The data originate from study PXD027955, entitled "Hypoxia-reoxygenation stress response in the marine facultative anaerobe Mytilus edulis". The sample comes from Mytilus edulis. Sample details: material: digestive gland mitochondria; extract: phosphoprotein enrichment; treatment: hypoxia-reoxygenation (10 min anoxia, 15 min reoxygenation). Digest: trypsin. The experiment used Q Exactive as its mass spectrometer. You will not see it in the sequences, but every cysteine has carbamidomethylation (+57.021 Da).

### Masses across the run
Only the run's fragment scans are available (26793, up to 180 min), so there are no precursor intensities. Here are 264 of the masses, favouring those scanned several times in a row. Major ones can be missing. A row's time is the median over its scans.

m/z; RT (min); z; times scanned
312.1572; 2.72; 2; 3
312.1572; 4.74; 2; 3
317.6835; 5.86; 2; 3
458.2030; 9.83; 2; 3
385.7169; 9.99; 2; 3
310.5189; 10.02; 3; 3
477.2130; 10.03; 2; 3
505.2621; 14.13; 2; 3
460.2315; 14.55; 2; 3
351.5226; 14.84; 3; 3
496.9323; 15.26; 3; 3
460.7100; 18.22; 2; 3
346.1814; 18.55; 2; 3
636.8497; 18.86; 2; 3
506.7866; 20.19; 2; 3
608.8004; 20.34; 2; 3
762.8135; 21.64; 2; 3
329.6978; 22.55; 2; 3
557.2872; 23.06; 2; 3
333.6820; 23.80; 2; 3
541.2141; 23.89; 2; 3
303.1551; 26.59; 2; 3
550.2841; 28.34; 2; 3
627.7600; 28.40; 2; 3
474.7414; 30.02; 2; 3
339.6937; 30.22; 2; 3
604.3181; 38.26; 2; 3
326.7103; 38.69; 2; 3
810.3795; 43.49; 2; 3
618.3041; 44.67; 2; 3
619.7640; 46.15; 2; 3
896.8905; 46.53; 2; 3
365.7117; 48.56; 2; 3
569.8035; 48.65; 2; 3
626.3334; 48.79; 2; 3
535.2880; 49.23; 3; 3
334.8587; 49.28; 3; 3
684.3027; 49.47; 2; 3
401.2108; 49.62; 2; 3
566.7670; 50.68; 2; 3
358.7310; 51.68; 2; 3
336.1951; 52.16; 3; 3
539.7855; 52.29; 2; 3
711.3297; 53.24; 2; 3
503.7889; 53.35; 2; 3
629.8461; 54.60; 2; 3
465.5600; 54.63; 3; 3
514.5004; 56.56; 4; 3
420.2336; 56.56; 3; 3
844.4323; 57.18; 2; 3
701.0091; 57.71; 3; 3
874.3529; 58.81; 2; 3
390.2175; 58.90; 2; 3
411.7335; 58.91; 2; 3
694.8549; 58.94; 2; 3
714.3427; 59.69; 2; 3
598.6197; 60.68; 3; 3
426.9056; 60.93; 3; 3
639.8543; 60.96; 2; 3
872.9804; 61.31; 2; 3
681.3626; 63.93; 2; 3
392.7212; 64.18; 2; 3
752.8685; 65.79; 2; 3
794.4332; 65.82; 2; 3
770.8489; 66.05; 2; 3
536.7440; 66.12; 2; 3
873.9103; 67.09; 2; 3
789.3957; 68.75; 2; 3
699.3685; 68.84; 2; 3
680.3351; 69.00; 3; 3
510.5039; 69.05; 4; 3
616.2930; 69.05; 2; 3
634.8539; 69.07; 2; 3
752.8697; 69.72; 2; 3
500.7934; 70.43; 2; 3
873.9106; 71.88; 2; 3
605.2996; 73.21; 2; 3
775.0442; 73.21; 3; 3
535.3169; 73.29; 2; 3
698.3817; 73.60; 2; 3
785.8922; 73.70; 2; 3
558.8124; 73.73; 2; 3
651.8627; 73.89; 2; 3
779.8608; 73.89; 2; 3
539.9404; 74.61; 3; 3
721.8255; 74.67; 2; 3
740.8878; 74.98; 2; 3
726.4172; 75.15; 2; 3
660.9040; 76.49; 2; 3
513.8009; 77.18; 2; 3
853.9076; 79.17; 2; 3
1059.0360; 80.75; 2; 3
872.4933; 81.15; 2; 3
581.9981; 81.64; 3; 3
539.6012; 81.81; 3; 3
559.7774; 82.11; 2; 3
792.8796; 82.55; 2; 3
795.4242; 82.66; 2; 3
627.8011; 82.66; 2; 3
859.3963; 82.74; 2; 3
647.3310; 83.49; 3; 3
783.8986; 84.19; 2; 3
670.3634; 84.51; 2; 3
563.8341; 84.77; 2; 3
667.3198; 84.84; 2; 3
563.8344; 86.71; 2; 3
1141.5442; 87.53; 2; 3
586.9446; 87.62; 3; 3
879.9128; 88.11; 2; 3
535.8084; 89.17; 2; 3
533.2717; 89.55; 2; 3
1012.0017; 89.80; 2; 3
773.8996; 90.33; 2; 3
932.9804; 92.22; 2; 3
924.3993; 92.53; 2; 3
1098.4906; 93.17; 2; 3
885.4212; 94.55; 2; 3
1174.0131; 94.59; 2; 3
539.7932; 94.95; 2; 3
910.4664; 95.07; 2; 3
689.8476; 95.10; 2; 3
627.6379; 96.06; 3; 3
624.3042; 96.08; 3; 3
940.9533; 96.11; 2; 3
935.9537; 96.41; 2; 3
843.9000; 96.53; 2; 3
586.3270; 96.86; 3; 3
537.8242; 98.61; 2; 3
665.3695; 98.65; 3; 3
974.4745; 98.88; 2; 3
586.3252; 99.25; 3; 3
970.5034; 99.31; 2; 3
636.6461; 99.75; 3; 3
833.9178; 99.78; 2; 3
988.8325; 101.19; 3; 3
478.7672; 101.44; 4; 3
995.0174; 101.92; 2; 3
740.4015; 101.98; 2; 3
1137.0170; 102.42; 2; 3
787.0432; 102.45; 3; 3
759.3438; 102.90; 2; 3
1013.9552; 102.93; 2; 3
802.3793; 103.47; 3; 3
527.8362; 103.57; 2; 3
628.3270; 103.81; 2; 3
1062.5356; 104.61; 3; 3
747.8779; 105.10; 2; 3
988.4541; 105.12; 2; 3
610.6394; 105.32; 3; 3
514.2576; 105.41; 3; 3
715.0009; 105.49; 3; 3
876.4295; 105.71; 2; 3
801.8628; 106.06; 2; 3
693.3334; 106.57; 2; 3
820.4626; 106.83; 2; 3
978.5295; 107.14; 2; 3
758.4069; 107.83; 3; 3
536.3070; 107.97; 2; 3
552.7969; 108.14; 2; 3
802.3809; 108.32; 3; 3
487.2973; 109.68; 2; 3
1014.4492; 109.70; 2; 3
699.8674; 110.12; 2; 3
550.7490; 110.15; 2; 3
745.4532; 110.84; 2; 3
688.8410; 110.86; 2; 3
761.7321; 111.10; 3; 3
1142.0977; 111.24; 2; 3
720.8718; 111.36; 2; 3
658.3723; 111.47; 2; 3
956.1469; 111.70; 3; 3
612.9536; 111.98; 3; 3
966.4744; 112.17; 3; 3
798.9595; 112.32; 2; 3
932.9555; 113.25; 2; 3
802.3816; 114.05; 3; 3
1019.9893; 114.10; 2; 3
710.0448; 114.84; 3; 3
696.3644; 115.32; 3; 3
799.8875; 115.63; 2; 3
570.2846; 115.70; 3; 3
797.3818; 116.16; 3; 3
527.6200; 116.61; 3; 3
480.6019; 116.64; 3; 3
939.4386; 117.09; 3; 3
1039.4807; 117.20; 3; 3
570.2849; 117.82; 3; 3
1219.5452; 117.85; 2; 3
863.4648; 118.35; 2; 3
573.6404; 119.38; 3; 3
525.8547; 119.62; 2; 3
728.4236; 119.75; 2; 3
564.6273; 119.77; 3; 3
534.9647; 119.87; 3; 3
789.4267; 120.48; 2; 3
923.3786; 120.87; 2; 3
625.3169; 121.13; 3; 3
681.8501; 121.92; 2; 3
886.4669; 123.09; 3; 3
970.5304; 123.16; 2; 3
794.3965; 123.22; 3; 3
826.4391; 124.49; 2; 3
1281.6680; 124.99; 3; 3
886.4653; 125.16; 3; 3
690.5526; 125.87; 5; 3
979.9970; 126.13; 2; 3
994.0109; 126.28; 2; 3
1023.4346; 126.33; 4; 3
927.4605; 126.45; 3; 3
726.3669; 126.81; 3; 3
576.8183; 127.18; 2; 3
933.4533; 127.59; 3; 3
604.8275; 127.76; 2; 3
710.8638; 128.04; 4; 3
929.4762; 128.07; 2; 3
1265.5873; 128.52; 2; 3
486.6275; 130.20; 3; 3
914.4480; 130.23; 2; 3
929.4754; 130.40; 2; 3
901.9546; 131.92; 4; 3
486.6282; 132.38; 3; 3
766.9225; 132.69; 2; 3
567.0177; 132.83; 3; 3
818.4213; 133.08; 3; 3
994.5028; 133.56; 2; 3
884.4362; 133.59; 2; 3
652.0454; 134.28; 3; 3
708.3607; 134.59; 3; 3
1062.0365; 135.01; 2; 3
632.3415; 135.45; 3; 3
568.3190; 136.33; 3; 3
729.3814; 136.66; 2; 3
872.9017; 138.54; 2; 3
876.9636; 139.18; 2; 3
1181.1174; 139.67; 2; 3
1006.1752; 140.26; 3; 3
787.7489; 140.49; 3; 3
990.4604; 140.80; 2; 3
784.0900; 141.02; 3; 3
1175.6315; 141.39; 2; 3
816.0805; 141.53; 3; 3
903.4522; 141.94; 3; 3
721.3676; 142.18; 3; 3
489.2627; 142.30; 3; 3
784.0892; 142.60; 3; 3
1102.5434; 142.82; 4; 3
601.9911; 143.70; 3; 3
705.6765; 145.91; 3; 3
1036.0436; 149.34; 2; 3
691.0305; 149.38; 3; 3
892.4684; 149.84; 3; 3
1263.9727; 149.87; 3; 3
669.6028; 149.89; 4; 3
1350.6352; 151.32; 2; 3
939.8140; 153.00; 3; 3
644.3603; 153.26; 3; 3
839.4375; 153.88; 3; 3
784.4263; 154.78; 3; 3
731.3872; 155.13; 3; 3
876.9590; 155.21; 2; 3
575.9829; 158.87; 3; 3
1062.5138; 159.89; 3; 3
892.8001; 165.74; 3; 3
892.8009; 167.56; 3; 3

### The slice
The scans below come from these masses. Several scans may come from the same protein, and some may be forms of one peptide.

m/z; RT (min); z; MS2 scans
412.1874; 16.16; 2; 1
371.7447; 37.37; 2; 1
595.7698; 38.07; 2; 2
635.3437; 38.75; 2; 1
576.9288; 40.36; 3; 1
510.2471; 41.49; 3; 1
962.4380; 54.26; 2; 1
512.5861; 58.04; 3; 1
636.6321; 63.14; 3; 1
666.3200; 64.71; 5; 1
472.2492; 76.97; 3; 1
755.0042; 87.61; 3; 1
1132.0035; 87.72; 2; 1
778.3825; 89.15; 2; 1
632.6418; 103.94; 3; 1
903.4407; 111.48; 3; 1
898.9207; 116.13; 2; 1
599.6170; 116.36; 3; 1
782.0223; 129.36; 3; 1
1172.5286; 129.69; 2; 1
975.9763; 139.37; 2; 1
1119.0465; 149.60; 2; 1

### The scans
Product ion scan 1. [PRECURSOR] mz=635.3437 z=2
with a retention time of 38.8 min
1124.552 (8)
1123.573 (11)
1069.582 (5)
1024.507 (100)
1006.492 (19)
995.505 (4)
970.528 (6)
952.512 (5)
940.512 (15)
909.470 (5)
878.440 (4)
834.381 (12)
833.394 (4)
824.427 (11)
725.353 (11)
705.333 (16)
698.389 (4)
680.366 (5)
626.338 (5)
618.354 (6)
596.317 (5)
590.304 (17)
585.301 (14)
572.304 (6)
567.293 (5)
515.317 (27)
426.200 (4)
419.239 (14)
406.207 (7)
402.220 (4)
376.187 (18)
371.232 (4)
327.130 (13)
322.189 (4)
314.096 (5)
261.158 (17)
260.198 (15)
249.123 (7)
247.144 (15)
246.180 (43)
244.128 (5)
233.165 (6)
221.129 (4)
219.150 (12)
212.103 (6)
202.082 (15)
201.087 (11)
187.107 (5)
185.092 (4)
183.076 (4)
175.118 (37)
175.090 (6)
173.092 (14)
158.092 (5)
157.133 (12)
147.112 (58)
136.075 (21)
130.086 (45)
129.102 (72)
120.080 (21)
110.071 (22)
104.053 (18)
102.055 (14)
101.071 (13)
Labelled peaks: y1 +K 147.112, y2 +V 246.180, y5 +PND 572.304, y8 +ERL 970.528, y9 +V 1069.582, b2 +EA 201.087, b5 +VER 585.301, b6 +L 698.389, b8 +PN 909.470, b9 +D 1024.507, b10 +V 1123.573, y1-H2O 129.102, y1-NH3 130.086, y8-H2O 952.512, b2-H2O 183.076, b5-H2O 567.293, b6-H2O 680.366, b9-H2O 1006.492, a1 102.055, a2 173.092, p-H2O++ 626.338, PN internal 212.103, PND internal 327.130, PNDV internal 426.200
Best match: EAVERLPNDVK
Confidence: 99%

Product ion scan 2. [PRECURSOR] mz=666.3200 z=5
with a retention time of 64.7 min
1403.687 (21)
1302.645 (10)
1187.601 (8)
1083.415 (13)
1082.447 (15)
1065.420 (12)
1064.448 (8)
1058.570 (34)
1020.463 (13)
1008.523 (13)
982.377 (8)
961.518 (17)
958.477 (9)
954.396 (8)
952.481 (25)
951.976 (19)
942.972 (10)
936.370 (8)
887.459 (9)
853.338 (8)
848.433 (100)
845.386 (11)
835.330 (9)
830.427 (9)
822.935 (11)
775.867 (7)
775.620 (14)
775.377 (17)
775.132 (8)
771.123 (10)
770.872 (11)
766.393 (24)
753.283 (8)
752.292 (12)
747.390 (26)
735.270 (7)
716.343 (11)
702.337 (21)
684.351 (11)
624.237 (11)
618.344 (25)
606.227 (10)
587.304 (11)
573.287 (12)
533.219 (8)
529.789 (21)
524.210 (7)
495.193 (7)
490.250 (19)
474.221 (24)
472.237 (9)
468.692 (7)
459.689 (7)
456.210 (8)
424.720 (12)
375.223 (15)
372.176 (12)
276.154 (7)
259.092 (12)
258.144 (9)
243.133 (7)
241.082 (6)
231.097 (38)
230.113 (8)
Labelled peaks: y2 +EK 276.154, y3 +V 375.223, y4 +D 490.250, y5 +K 618.344, y6 +E 747.390, y7 +T 848.433, y7++ 424.720, y8 +I 961.518, y9 +P 1058.570, y9++ 529.789, y10 +E 1187.601, y11 +D 1302.645, y12 +T 1403.687, y13++ +K 766.393, y14++ +I 822.935, y15++ +E 887.459, y16++ +E 951.976, y17++ +I 1008.523, b2 +TE 231.097, b8 982.377, y2-H2O 258.144, y4-H2O 472.237, y7-H2O 830.427, y16-H2O++ 942.972, b9-H2O 1065.420, b9-H2O++ 533.219, QT internal 230.113, EE-H2O internal 241.082, IE internal 243.133, EE internal 259.092, IEE internal 372.176, KTDE internal 474.221, ENNH internal 495.193, PITEKD internal 684.351, y16++ 13C 952.481
Best match: TEENNHEQTTQIEEIKTDEPITEKDVEK
Confidence: 98%

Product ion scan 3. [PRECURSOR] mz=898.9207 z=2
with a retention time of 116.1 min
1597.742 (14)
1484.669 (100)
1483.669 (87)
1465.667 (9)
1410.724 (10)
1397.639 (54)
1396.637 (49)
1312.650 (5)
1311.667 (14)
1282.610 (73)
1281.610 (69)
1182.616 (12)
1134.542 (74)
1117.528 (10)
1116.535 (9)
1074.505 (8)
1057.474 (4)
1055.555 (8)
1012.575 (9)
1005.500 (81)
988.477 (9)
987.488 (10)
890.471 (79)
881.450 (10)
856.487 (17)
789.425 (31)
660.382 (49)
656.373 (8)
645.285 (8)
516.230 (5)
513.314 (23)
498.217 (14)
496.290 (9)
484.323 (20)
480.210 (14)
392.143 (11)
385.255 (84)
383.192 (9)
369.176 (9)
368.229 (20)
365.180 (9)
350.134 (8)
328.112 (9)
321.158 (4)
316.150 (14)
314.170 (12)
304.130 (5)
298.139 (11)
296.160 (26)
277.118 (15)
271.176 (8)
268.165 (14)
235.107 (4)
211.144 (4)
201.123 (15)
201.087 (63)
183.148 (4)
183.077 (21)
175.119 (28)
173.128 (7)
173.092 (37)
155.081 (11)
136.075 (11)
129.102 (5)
Labelled peaks: y1 +R 175.119, y3 +PL 385.255, y4 +Q 513.314, y5 +F 660.382, y6 +E 789.425, y7 +T 890.471, y8 +D 1005.500, y9 +E 1134.542, y10 +F 1281.610, y11 +D 1396.637, y12 +S 1483.669, b2 +EA 201.087, b3 +L 314.170, b5 +SD 516.230, y2-NH3 271.176, y3-NH3 368.229, y4-NH3 496.290, y8-H2O 987.488, y8-NH3 988.477, y9-H2O 1116.535, y12-H2O 1465.667, b2-H2O 183.077, b3-H2O 296.160, b4-H2O 383.192, b5-H2O 498.217, b6-H2O 645.285, a2 173.092, LS-CO internal 173.128, PL-CO internal 183.148, LS internal 201.123, PL internal 211.144, FE internal 277.118, LSD-H2O internal 298.139, LSD internal 316.150, SDF internal 350.134, DFE internal 392.143, y10 13C 1282.610, y11 13C 1397.639, y12 13C 1484.669
Best match: EALSDFEDTEFQPLR
Confidence: 99%

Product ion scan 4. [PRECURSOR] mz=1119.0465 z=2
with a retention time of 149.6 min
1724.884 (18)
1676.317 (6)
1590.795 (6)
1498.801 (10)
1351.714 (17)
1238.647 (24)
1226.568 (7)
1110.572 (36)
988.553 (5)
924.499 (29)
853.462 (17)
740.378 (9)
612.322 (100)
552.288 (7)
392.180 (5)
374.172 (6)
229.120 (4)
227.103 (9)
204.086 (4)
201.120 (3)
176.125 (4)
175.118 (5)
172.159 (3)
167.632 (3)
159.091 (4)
Labelled peaks: y1 +R 175.118, y5 612.322, y6 +Q 740.378, y7 +L 853.462, y8 +A 924.499, y9 +W 1110.572, y10 +Q 1238.647, y11 +L 1351.714, y12 +F 1498.801, y14 +PE 1724.884, PE internal 227.103, PEF internal 374.172, immonium W 159.091
Best match: FDYSPEFLQWALQPPGWR
Confidence: 99%

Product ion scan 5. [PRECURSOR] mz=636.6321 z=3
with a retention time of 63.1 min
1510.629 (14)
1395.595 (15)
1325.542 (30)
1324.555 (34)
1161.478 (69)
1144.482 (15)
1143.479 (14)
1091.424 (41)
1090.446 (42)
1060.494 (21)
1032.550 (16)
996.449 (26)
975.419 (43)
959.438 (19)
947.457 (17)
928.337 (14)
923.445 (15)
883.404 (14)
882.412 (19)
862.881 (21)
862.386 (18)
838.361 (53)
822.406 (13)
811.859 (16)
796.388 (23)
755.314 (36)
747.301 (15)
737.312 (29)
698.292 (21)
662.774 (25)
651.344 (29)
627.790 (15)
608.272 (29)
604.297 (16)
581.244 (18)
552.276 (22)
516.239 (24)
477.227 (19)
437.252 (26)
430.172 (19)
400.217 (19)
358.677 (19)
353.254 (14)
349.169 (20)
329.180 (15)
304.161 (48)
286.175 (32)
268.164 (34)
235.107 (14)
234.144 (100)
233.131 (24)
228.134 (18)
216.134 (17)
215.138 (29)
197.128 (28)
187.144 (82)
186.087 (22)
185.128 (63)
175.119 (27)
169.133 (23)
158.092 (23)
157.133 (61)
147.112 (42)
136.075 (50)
Labelled peaks: y1 +K 147.112, y2 +S 234.144, y3 +N(deam) 349.169, y4 +Q 477.227, y5 +M 608.272, y6 +E 737.312, y7 +T 838.361, y8 +H 975.419, y9 +D 1090.446, y10 +A 1161.478, y10++ 581.244, y11 +Y 1324.555, y11++ 662.774, y12 +A 1395.595, y12++ 698.292, y13++ +N 755.314, y14++ +L 811.859, y15++ +T 862.386, b2 +LA 185.128, b3 +T 286.175, y2-H2O 216.134, y10-H2O 1143.479, b3-H2O 268.164, a2 157.133, NA-CO internal 158.092, NA internal 186.087, TL-CO internal 187.144, TL-H2O internal 197.128, TL internal 215.138, LN internal 228.134, AY internal 235.107, TLN internal 329.180, ATLN internal 400.217, immonium Y 136.075, y15++ 13C 862.881, y10-H2O 13C 1144.482
Best match: LATLNAYADHTEMQN(deam)SK
Confidence: 98%

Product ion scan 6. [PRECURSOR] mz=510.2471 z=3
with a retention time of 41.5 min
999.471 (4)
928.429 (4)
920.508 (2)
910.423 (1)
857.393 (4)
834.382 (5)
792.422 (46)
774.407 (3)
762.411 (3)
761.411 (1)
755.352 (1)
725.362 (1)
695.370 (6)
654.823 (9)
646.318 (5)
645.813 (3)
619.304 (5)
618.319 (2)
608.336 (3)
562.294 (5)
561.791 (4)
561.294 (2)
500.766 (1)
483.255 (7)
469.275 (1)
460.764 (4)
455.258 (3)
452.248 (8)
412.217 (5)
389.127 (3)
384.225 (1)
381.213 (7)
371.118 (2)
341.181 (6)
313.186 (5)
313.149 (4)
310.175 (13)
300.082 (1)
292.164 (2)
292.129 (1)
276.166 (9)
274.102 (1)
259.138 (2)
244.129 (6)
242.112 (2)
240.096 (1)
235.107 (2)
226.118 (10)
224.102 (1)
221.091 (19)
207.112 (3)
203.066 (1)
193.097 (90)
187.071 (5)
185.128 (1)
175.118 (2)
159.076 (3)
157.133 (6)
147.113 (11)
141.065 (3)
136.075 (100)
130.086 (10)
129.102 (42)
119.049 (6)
Labelled peaks: y1 +K 147.113, y2 +Y 310.175, y3 +A 381.213, y4 +A 452.248, y5++ +V 276.166, y6 +G 608.336, y7 +S 695.370, y8 +P 792.422, y9 +K 920.508, y9++ 460.764, y11++ +SD 561.791, y12++ +D 619.304, y13++ +A 654.823, b2 +GY 221.091, b3 +A 292.129, y1-H2O 129.102, y1-NH3 130.086, y2-H2O 292.164, y8-H2O 774.407, y13-H2O++ 645.813, a2 193.097, AD-CO internal 159.076, AD internal 187.071, DS internal 203.066, YA-CO internal 207.112, PSG-H2O internal 224.102, YA internal 235.107, PSG internal 242.112, DK internal 244.129, ADS internal 274.102, KPS internal 313.186, DKP internal 341.181, ADSD internal 389.127, PSGVA internal 412.217, PSGVAA internal 483.255, immonium Y 136.075, y11++ 13C 562.294
Best match: GYADSDKPSGVAAYK
Confidence: 99%

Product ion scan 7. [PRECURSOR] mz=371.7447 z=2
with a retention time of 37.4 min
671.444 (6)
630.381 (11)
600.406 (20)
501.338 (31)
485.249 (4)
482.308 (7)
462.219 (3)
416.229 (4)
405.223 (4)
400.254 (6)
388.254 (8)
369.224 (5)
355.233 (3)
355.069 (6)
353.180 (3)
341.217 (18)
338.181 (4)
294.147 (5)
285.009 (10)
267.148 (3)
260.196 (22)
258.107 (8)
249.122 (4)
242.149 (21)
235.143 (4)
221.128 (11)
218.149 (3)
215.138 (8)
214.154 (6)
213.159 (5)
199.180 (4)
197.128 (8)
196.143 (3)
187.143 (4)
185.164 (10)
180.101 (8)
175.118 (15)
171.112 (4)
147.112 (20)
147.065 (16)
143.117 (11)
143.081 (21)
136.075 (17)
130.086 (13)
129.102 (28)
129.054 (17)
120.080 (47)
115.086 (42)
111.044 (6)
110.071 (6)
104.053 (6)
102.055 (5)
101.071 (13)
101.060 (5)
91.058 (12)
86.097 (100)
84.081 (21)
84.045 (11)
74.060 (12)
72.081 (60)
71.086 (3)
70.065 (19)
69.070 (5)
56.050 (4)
Labelled peaks: y1 +K 147.112, y2 +I 260.196, y3 +Q 388.254, y4 +I 501.338, y5 +V 600.406, y6 +A 671.444, b2 +AA 143.081, b3 +V 242.149, b4 +I 355.233, y1-H2O 129.102, y1-NH3 130.086, a2 115.086, a3 214.154, AV-CO internal 143.117, AV internal 171.112, VI-CO internal 185.164, VI internal 213.159, VIQ internal 341.217, immonium V 72.081, immonium Q-NH3 84.045, immonium K-NH3 84.081, immonium L/I 86.097, immonium Q 101.071
Best match: AAVIQIK
Confidence: 99%

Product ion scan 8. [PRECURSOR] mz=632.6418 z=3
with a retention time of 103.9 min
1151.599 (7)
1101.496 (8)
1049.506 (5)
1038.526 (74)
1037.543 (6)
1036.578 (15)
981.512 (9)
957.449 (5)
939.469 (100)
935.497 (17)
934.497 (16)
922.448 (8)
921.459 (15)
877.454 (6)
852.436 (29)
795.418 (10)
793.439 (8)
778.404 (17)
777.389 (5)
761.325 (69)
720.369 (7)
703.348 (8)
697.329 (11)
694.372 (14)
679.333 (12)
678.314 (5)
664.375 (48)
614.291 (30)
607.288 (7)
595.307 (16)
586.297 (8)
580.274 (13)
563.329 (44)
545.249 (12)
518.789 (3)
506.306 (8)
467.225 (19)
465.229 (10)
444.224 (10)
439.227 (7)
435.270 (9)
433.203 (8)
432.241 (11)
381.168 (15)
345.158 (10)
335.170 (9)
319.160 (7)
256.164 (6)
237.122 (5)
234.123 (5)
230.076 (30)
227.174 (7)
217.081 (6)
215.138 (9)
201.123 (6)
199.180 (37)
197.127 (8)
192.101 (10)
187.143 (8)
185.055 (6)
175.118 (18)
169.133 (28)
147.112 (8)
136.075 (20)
Labelled peaks: y1 +R 175.118, y3 +FL 435.270, y4 +A 506.306, y5 +G 563.329, y6 +T 664.375, y7 +M 795.418, y8 +G 852.436, y9 +S 939.469, y10 +V 1038.526, b2 +TD 217.081, b4 +IH 467.225, b5 +F 614.291, b6 +M(ox) 761.325, b6++ 381.168, b8 +PV 957.449, b10 +SG 1101.496, y9-H2O 921.459, y9-NH3 922.448, b6-CH4SO 697.329, a4 439.227, a5 586.297, PV-CO internal 169.133, PV internal 197.127, IHFM(ox) internal 545.249
Best match: TDIHFM(ox)PVSGMTGAFLR
Confidence: 99%
Apparently also in the isolation window: DNVGVVVFGNDK (2+, m/z 631.82): y1 147.112, b2 230.076, y4 433.203, y5 580.274, y7 778.404, y9 934.497

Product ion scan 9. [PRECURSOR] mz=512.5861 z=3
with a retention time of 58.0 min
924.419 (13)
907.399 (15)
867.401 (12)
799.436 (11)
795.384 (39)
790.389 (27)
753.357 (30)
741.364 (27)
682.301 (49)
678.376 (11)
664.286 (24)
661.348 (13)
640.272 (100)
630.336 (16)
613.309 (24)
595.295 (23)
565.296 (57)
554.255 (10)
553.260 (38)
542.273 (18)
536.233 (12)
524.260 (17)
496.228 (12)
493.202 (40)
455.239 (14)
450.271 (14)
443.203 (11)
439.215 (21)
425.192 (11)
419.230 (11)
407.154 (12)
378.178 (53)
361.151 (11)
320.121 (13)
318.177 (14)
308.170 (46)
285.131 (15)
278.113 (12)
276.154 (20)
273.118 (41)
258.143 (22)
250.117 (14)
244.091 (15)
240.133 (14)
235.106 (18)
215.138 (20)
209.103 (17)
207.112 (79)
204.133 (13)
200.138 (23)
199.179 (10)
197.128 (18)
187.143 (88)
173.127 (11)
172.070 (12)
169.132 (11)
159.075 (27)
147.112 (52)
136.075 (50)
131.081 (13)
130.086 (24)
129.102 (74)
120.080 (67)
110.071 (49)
Labelled peaks: y1 +K 147.112, y2 +E 276.154, y3 +Y 439.215, y4 +N 553.260, y5 +E 682.301, y6 +L 795.384, b3 +VAH 308.170, b4 +F 455.239, b5 +S 542.273, b6 +A 613.309, b7 +Q 741.364, y1-H2O 129.102, y1-NH3 130.086, y2-H2O 258.143, y4-NH3 536.233, y5-H2O 664.286, b5-H2O 524.260, b6-H2O 595.295, ENY internal 407.154, AHFS internal 443.203, immonium H 110.071, immonium F 120.080, immonium Y 136.075
Best match: VAHFSAQLENYEK
Confidence: 99%

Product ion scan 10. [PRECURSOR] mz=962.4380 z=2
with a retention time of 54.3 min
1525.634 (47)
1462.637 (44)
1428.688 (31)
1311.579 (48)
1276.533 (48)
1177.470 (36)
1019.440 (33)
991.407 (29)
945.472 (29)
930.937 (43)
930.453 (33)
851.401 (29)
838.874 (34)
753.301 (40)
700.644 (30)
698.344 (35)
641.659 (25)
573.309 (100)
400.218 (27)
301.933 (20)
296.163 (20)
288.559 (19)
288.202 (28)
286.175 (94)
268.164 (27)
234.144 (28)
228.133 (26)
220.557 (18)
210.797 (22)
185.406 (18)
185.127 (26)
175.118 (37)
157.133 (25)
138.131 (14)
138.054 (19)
Relative to scan 5, this peptide measures about 15.99 Da heavier. Recurring here: scan 5's b2, b3 and y2. Shifted by that mass: that scan's y6 to 753.301, y8 to 991.407, y10 to 1177.470.
Labelled peaks: y2 +SK 234.144, y6 753.301, y8 +HT 991.407, y10 +AD 1177.470, b2 +LA 185.127, b3 +T 286.175, y11-CH4SO 1276.533, b3-H2O 268.164, a2 157.133, ATLN internal 400.218
Best match: LATLNAYADHTEM(ox)QN(deam)SK
Confidence: 50%
Other possibilities: LATLNAYADHTEM(ox)Q(deam)NSK (prob. 35%)
The fragments leave the site open.

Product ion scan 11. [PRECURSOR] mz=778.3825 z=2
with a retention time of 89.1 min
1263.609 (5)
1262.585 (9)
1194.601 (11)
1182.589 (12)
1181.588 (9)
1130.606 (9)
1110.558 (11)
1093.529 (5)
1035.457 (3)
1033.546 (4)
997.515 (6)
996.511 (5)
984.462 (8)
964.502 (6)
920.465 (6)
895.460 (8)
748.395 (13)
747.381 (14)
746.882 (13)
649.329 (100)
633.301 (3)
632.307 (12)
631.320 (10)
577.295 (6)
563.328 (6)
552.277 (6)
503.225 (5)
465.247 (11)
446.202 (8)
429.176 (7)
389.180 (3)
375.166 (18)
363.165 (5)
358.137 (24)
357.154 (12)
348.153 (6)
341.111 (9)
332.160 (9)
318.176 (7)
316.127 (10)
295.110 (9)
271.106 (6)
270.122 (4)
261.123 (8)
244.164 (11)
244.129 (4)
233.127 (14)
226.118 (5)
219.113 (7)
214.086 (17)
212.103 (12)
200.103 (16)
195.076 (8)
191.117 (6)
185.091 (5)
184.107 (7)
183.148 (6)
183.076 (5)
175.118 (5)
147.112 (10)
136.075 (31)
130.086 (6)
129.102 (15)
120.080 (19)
Labelled peaks: y1 +K 147.112, y3 +GN 318.176, y4 +F 465.247, y5 +S 552.277, y6 +P 649.329, y7 +V 748.395, y8 +F 895.460, y9 +T 996.511, y10 +N 1110.558, y11 +A 1181.588, b2 +NP 212.103, b3 +Y 375.166, b4 +A 446.202, y1-H2O 129.102, y1-NH3 130.086, y2-NH3 244.129, y6-H2O 631.320, y6-NH3 632.307, y10-NH3 1093.529, b2-NH3 195.076, b3-H2O 357.154, b3-NH3 358.137, b4-NH3 429.176, a2 184.107, PS internal 185.091, PY-CO internal 233.127, PY internal 261.123, PYA internal 332.160, NTF internal 363.165, PSFG internal 389.180, PSFGN internal 503.225, immonium F 120.080, immonium Y 136.075, y9 13C 997.515, y11 13C 1182.589
Best match: NPYANTFVPSFGNK
Confidence: 99%

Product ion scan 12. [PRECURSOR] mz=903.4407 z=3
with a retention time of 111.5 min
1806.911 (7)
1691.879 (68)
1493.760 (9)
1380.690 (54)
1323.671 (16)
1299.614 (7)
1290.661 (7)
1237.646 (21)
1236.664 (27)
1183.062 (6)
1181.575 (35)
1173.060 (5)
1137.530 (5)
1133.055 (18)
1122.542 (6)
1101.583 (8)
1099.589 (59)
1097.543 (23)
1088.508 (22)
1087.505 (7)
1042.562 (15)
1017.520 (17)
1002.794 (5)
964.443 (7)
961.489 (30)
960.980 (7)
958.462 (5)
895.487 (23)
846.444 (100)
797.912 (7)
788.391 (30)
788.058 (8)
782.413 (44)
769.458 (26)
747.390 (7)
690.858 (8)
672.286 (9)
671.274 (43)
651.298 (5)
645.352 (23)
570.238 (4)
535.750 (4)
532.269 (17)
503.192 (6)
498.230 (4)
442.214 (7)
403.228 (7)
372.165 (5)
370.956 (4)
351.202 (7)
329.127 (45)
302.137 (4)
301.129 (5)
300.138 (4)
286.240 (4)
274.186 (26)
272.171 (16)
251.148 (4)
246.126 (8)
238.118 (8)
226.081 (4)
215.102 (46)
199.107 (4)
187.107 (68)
Labelled peaks: y2 +VR 274.186, y3 +E 403.228, y4 +E 532.269, y5 +L 645.352, y6 +H 782.413, y7 +I 895.487, y8 +F 1042.562, y9 +G 1099.589, y11 +SH 1323.671, y12 +G 1380.690, y12++ 690.858, y13 +L 1493.760, y13++ 747.390, y14++ +T 797.912, y15 +P 1691.879, y15++ 846.444, y16 +D 1806.911, y17++ +N 960.980, y18++ +L 1017.520, y19++ +C 1097.543, y20++ +A 1133.055, y21++ +P 1181.575, y21+++ 788.058, b2 +DV 215.102, b20++ 1088.508, y21-NH3++ 1173.060, a2 187.107, PT internal 199.107, IH internal 251.148, MPA internal 300.138, PAC internal 329.127, CLND internal 503.192, PACLND internal 671.274, y21+++ 13C 788.391, y17++ 13C 961.489
Best match: DVMPACLNDPTLGSHGFIHLEEVR selected as M+1
Confidence: 99%

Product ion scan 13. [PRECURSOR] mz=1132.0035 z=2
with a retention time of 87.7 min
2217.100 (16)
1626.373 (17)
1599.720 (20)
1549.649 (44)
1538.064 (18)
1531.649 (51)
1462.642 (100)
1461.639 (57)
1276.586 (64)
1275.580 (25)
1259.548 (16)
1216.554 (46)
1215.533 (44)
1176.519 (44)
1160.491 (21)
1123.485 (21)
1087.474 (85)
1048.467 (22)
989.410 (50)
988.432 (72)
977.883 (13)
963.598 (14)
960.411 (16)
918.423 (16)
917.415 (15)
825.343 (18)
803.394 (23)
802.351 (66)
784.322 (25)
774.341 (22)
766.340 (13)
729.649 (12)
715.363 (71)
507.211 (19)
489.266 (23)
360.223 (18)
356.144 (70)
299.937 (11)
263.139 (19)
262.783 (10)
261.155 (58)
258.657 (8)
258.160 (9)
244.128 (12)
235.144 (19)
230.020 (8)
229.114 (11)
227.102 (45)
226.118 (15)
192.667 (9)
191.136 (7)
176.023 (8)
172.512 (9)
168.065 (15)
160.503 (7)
Labelled peaks: y2 +NK 261.155, y3 +V 360.223, y4 +E 489.266, y6 +PE 715.363, y8 +DS 917.415, y9 +M 1048.467, y10 +Q 1176.519, y11 +V 1275.580, b2 +YV 263.139, b4 +ED 507.211, b7 +ASH 802.351, b8 +W 988.432, b9 +V 1087.474, b10 +Q 1215.533, b12 +MD 1461.639, y2-NH3 244.128, b7-H2O 784.322, a2 235.144, a7 774.341, p-NH3++ 1123.485, PE internal 227.102, PEE internal 356.144, y8 13C 918.423, b12 13C 1462.642
Best match: YVEDASHWVQMDSPEEVNK
Confidence: 99%

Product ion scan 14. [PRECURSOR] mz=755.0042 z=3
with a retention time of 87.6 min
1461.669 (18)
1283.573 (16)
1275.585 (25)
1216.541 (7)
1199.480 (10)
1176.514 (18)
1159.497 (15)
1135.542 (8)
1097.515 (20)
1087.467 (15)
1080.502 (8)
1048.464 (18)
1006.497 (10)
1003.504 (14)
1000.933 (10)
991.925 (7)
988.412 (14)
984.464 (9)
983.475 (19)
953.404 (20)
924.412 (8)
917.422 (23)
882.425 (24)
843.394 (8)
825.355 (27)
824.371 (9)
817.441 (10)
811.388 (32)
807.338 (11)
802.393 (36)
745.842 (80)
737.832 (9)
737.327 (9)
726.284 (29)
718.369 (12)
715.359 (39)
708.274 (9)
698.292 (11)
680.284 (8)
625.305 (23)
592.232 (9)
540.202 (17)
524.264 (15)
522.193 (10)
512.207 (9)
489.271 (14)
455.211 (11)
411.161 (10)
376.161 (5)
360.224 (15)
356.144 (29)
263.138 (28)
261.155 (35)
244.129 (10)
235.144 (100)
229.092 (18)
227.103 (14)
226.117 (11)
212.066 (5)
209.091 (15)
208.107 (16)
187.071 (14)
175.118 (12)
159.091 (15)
Same neutral mass as scan 13, in a different charge state and at about the same time. The peaks in common include that scan's y2, y3, y4, y6, y8, y9, y10 and y11.
Labelled peaks: y2 +NK 261.155, y3 +V 360.224, y4 +E 489.271, y6 +PE 715.359, y7 +S 802.393, y8 +D 917.422, y9 +M 1048.464, y10 +Q 1176.514, y11 +V 1275.585, y12 +W 1461.669, y14++ +SH 843.394, y17++ +EDA 1000.933, b2 +YV 263.138, b8 988.412, b9 +V 1087.467, y2-NH3 244.129, y10-NH3 1159.497, y17-H2O++ 991.925, a2 235.144, DA internal 187.071, PE-H2O internal 209.091, PE internal 227.103, PEE internal 356.144, DASH internal 411.161, PEEV internal 455.211, immonium W 159.091
Best match: YVEDASHWVQMDSPEEVNK
Confidence: 99%

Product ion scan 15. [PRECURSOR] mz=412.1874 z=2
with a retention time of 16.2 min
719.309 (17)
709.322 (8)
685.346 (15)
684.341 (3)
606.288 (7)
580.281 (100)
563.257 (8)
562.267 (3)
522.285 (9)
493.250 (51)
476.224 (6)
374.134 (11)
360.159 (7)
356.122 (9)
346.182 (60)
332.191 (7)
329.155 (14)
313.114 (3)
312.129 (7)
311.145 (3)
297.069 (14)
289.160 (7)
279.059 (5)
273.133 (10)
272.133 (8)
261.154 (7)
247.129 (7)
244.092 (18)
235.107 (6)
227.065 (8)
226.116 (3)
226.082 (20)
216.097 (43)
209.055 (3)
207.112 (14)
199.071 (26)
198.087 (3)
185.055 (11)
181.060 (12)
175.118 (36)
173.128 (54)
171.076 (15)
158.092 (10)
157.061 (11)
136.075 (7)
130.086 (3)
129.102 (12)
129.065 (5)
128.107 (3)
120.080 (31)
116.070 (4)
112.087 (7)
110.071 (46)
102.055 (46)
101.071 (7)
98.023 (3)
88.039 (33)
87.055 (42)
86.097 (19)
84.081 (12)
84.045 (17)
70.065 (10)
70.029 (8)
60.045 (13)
Labelled peaks: y1 +R 175.118, y2 +N 289.160, y3 +G 346.182, y4 +F 493.250, y4++ 247.129, y5 +S 580.281, y6 +E 709.322, b2 +NE 244.092, y1-NH3 158.092, y2-NH3 272.133, y3-NH3 329.155, y4-NH3 476.224, y5-H2O 562.267, y5-NH3 563.257, b2-H2O 226.082, b2-NH3 227.065, b3-H2O 313.114, a1 87.055, a2 216.097, SF-CO internal 207.112, SF internal 235.107, immonium S 60.045, immonium E-H2O 84.045, immonium E 102.055, immonium R-NH3 112.087, immonium F 120.080
Best match: NESFGNR
Confidence: 99%

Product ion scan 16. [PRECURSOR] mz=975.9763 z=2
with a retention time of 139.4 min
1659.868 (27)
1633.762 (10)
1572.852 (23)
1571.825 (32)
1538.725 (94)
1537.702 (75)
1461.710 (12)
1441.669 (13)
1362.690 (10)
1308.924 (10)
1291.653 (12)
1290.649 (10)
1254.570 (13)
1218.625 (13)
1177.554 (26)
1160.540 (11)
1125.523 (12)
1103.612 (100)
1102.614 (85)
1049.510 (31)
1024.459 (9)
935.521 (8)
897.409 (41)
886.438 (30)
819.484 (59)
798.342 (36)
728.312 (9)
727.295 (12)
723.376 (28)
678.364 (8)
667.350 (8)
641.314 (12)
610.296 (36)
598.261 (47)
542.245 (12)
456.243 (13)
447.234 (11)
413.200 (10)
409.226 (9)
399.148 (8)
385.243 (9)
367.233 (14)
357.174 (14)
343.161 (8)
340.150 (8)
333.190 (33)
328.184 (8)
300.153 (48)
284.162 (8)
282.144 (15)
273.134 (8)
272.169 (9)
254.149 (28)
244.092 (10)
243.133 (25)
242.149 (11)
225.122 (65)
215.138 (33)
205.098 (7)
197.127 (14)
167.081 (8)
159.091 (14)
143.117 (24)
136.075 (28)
Labelled peaks: y2 +WK 333.190, y3 +N 447.234, y4 +Y 610.296, y5 +L 723.376, y6 +Y 886.438, y7 +Y 1049.510, y8 +Q 1177.554, y9 +L 1290.649, y11 +GN 1461.710, y13 +GD 1633.762, b2 +FG 205.098, y8-NH3 1160.540, immonium Y 136.075, immonium W 159.091, y9 13C 1291.653
Best match: FGIGDGNLQYYLYNWK
Confidence: 99%

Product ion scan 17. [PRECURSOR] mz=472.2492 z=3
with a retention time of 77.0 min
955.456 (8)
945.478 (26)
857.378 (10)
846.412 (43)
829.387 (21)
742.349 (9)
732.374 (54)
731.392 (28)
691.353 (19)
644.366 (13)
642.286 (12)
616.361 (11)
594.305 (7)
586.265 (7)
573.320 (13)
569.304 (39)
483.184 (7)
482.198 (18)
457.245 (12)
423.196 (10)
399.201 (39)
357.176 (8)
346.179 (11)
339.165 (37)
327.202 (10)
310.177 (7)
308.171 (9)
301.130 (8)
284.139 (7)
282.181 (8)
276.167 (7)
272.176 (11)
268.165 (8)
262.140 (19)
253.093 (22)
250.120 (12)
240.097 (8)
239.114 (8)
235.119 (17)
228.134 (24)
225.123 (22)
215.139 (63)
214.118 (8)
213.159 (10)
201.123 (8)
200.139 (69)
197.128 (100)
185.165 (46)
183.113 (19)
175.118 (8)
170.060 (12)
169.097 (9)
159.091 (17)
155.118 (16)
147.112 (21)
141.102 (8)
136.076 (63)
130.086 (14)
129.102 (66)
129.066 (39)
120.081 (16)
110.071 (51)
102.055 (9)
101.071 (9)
Labelled peaks: y1 +K 147.112, y2 +D 262.140, y3 +H 399.201, y5 +GL 569.304, y6 +Y 732.374, y7 +N 846.412, y8 +V 945.478, b3 +EIN 357.176, y1-H2O 129.102, y1-NH3 130.086, y7-NH3 829.387, b2-H2O 225.123, b3-H2O 339.165, a1 102.055, a2 215.139, GLH internal 308.171, NLV internal 327.202, GLHD internal 423.196, immonium H 110.071, immonium Y 136.076
Best match: EINLVNYGLHDK
Confidence: 99%

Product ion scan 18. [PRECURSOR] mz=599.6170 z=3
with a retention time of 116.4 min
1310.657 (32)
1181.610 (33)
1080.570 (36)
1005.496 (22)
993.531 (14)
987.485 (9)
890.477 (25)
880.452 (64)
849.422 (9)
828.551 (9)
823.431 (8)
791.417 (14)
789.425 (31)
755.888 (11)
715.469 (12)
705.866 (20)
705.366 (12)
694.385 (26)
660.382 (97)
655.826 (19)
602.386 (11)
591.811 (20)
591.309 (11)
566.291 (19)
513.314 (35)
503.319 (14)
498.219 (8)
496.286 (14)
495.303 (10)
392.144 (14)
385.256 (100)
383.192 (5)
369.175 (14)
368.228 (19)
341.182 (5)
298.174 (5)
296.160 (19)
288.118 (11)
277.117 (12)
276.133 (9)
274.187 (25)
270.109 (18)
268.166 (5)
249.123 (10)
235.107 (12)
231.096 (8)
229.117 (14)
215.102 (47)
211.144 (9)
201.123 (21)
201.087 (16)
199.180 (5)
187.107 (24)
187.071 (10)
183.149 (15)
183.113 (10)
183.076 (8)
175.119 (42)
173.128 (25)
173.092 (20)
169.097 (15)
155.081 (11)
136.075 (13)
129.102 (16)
The same neutral mass as scan 3, at another charge and at about the same time. Shared peaks include scan 3's b2, y1, y3, y4, y5, y6, y7 and y8.
Labelled peaks: y1 +R 175.119, y3 +PL 385.256, y4 +Q 513.314, y5 +F 660.382, y6 +E 789.425, y7 +T 890.477, y8 +D 1005.496, b2 +EA 201.087, y3-NH3 368.228, y4-H2O 495.303, y4-NH3 496.286, y8-H2O 987.485, b2-H2O 183.076, b3-H2O 296.160, b4-H2O 383.192, b5-H2O 498.219, a2 173.092, DFE internal 392.144
Best match: EALSDFEDTEFQPLR
Confidence: 99%
Apparently also in the isolation window: VDATVETSLGEKYEVR (3+, m/z 599.31): b2 215.102, y2 274.187, y4 566.291, y5 694.385, y6 823.431, y7 880.452, y8 993.531, y9 1080.570, y10 1181.610, y11 1310.657

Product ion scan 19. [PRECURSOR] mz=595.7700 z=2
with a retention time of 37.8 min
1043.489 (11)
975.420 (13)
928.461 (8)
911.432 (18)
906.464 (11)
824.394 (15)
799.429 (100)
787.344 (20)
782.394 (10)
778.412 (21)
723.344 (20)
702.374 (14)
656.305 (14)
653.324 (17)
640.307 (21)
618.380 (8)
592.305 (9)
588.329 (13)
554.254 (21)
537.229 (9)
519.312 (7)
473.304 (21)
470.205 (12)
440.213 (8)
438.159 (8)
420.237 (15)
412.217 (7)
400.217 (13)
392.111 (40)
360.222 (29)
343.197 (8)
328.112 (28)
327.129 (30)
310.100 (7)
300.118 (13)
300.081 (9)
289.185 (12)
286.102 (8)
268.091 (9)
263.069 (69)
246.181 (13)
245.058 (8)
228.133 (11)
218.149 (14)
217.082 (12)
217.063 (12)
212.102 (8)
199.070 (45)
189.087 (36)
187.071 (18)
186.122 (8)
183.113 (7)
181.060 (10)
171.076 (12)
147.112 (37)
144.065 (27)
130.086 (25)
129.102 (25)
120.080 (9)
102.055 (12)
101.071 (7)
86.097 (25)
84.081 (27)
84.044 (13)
Labelled peaks: y1 +K 147.112, y2 +V 246.181, y3 +N 360.222, y4 +I 473.304, y5 +D 588.329, y6 +N 702.374, y7 +P 799.429, y7++ 400.217, y8 +E 928.461, y9 +D 1043.489, b2 +M(ox)D 263.069, b3 +E 392.111, y1-H2O 129.102, y1-NH3 130.086, y3-NH3 343.197, y7-NH3 782.394, y8-NH3 911.432, b2-CH4SO 199.070, b2-H2O 245.058, b3-CH4SO 328.112, PN internal 212.102, IN internal 228.133, PND internal 327.129, PNDI internal 440.213, PNDIN internal 554.254, PNDINV internal 653.324, immonium E-H2O 84.044, immonium K-NH3 84.081, immonium L/I 86.097, immonium E 102.055
Best match: M(ox)DEPNDINVK
Confidence: 99%

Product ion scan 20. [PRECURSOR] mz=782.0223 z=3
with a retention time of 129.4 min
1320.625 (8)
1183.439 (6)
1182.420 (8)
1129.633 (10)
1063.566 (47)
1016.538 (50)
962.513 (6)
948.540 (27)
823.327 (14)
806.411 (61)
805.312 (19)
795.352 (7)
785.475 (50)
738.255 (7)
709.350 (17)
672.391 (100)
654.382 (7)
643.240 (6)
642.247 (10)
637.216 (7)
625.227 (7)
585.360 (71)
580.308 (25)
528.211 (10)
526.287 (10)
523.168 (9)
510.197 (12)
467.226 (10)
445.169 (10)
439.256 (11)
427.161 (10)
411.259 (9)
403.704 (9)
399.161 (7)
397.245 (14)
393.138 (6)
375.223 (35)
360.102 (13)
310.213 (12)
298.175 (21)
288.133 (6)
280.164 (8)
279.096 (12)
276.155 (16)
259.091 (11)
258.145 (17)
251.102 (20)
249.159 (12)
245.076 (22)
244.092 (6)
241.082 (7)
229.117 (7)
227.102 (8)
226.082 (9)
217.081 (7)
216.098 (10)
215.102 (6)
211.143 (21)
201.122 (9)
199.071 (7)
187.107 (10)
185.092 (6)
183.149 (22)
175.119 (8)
Labelled peaks: y2 +EK 276.155, y3 +V 375.223, y5 +PI 585.360, y6 +S 672.391, y7 +L 785.475, y8 +Y 948.540, y9 +D 1063.566, b2 +EE 259.091, b3 +W 445.169, b6 +TNY 823.327, b9 +DED 1182.420, y2-H2O 258.145, y6-H2O 654.382, b2-H2O 241.082, b3-H2O 427.161, b4-H2O 528.211, b5-H2O 642.247, b5-NH3 643.240, b6-H2O 805.312, PI-CO internal 183.149, SP internal 185.092, DV-CO internal 187.107, LS internal 201.122, PI internal 211.143, DV internal 215.102, TN internal 216.098, DE-CO internal 217.081, VE internal 229.117, DE internal 245.076, YD-CO internal 251.102, YD internal 279.096, LSP-H2O internal 280.164, WT internal 288.133, LSP internal 298.175, PIV internal 310.213, DED internal 360.102, NYD internal 393.138, SPIV internal 397.245, LSPI internal 411.259, PIVE internal 439.256, YDED internal 523.168
Best match: EEWTNYDEDVDYLSPIVEK
Confidence: 99%

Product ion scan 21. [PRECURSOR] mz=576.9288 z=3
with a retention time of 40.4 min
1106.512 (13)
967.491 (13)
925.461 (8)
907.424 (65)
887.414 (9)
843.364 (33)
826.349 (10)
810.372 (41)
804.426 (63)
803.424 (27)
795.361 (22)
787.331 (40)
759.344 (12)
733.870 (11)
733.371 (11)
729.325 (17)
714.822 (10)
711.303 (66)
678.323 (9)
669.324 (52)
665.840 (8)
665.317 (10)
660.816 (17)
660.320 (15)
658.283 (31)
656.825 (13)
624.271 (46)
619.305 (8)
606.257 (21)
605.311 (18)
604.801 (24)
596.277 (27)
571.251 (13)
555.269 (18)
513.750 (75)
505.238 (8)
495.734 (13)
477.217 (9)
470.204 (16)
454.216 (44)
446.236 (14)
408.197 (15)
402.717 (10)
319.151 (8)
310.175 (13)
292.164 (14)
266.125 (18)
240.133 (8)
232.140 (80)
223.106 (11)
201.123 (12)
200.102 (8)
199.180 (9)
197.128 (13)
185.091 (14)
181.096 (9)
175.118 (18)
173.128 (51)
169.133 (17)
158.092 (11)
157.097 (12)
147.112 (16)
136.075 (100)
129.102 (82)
Labelled peaks: y1 +K 147.112, y2 +Y 310.175, y3 +C 470.204, y4 +T 571.251, y5 +S 658.283, y6 +A 729.325, y7 +N 843.364, b2 +HQ 266.125, b4 +AA 408.197, b6 +SE 624.271, b7 +Y 787.331, y1-H2O 129.102, y2-H2O 292.164, y6-H2O 711.303, b3-H2O 319.151, b5-H2O 477.217, b6-H2O 606.257, a6 596.277, a7 759.344, immonium Y 136.075
Best match: HQAASEYVNASTCYK
Confidence: 99%

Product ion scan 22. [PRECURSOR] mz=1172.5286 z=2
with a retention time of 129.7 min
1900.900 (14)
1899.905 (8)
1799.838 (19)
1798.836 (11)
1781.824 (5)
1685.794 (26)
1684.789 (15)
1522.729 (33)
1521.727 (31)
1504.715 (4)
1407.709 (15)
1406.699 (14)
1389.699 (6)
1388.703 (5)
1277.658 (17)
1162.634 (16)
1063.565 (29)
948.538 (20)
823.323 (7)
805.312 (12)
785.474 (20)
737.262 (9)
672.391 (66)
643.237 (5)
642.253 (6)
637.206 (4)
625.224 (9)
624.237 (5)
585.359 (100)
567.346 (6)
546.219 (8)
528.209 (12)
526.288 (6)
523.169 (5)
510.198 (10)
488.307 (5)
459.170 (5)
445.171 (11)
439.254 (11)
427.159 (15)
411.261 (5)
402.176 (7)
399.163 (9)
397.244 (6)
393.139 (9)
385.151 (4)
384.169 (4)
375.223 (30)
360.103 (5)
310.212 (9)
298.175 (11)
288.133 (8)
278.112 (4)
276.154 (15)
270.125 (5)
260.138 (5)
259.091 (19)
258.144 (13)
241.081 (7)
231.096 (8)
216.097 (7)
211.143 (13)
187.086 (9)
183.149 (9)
The same neutral mass as scan 20, at another charge and at about the same time. The peaks in common include that scan's b6, y2, y3, y5, y6, y7, y8 and y9.
Labelled peaks: y2 +EK 276.154, y3 +V 375.223, y4 +I 488.307, y5 +P 585.359, y6 +S 672.391, y7 +L 785.474, y8 +Y 948.538, y9 +D 1063.565, y10 +V 1162.634, y11 +D 1277.658, y12 +E 1406.699, y13 +D 1521.727, y14 +Y 1684.789, y15 +N 1798.836, b2 +EE 259.091, b3 +W 445.171, b4 +T 546.219, b6 +NY 823.323, y2-H2O 258.144, y5-H2O 567.346, y12-H2O 1388.703, y13-NH3 1504.715, b2-H2O 241.081, b3-H2O 427.159, b4-H2O 528.209, b5-H2O 642.253, b5-NH3 643.237, b6-H2O 805.312, a2 231.096, PI-CO internal 183.149, PI internal 211.143, TN internal 216.097, WT-CO internal 260.138, WT-H2O internal 270.125, NY internal 278.112, WT internal 288.133, LSP internal 298.175, PIV internal 310.212, DED internal 360.103, NYD internal 393.139, SPIV internal 397.244, WTN internal 402.176, LSPI internal 411.261, PIVE internal 439.254, DEDV internal 459.170, YDED internal 523.169, y12-H2O 13C 1389.699, y12 13C 1407.709, y13 13C 1522.729, y14 13C 1685.794, y15 13C 1799.838
Best match: EEWTNYDEDVDYLSPIVEK
Confidence: 99%

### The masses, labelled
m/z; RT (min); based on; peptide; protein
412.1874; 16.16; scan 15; NESFGNR; Uncharacterized protein (A0A8S3TCP7)
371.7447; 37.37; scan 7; AAVIQIK; NAPA (A0A8S3Q9Q9)
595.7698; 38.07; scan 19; M(ox)DEPNDINVK; Uncharacterized protein (A0A8S3TCP7)
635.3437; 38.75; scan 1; EAVERLPNDVK; C3S6
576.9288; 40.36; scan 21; HQAASEYVNASTCYK; NAPA (A0A8S3Q9Q9)
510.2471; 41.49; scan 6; GYADSDKPSGVAAYK; EPHX4 (A0A8S3ULQ1)
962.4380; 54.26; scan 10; LATLNAYADHTEM(ox)QN(deam)SK (site uncertain); Uncharacterized protein (A0A8S3TCP7)
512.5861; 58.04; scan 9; VAHFSAQLENYEK; NAPA (A0A8S3Q9Q9)
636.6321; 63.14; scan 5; LATLNAYADHTEMQN(deam)SK; Uncharacterized protein (A0A8S3TCP7)
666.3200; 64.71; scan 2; TEENNHEQTTQIEEIKTDEPITEKDVEK; Uncharacterized protein (A0A8S3TCP7)
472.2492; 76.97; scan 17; EINLVNYGLHDK; Uncharacterized protein (A0A8S3TCP7)
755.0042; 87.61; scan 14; YVEDASHWVQMDSPEEVNK; EPHX4 (A0A8S3ULQ1)
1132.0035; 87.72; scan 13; YVEDASHWVQMDSPEEVNK; EPHX4 (A0A8S3ULQ1)
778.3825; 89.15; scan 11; NPYANTFVPSFGNK; ERF3 (A0A8S3URJ0)
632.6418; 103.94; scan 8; TDIHFM(ox)PVSGMTGAFLR; ERF3 (A0A8S3URJ0)
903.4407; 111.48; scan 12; DVMPACLNDPTLGSHGFIHLEEVR selected as M+1; EPHX4 (A0A8S3ULQ1)
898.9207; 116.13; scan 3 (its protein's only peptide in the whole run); EALSDFEDTEFQPLR; Uncharacterized protein (A0A8S3UJC4) (rests on one peptide)
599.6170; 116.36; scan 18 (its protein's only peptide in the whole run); EALSDFEDTEFQPLR; Uncharacterized protein (A0A8S3UJC4) (rests on one peptide)
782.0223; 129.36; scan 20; EEWTNYDEDVDYLSPIVEK; C3S6
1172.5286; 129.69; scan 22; EEWTNYDEDVDYLSPIVEK; C3S6
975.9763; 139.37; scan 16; FGIGDGNLQYYLYNWK; Glycylpeptide N-tetradecanoyltransferase (A0A8S3PP09)
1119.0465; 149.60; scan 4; FDYSPEFLQWALQPPGWR; Glycylpeptide N-tetradecanoyltransferase (A0A8S3PP09)

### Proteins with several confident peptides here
- Scans 1, 20 and 22: 2 peptides of Cytochrome b-c1 complex subunit 7 (C3S6, B6CMN2). These scans cover residues 40-50 and 73-91 of its 130 residues.
- Scans 2, 5, 10, 15, 17 and 19: 5 peptides of Uncharacterized protein (MEDL_41114, A0A8S3TCP7). These scans cover residues 24-61, 73-79, 214-225 and 279-295 of its 303 residues.
- Scans 4 and 16: 2 peptides of Glycylpeptide N-tetradecanoyltransferase (MEDL_43, A0A8S3PP09). These scans cover residues 249-266 and 525-540 of its 554 residues.
- Scans 6, 12, 13 and 14: 3 peptides of EPHX4 (MEDL_55303, A0A8S3ULQ1). These scans cover residues 24-47, 94-108 and 302-320 of its 328 residues.
- Scans 7, 9 and 21: 3 peptides of NAPA (MEDL_7155, A0A8S3Q9Q9). These scans cover residues 63-69, 74-88 and 163-175 of its 288 residues.
- Scans 8 and 11: 2 peptides of ERF3 (MEDL_60514, A0A8S3URJ0). These scans cover residues 47-60 and 339-355 of its 586 residues.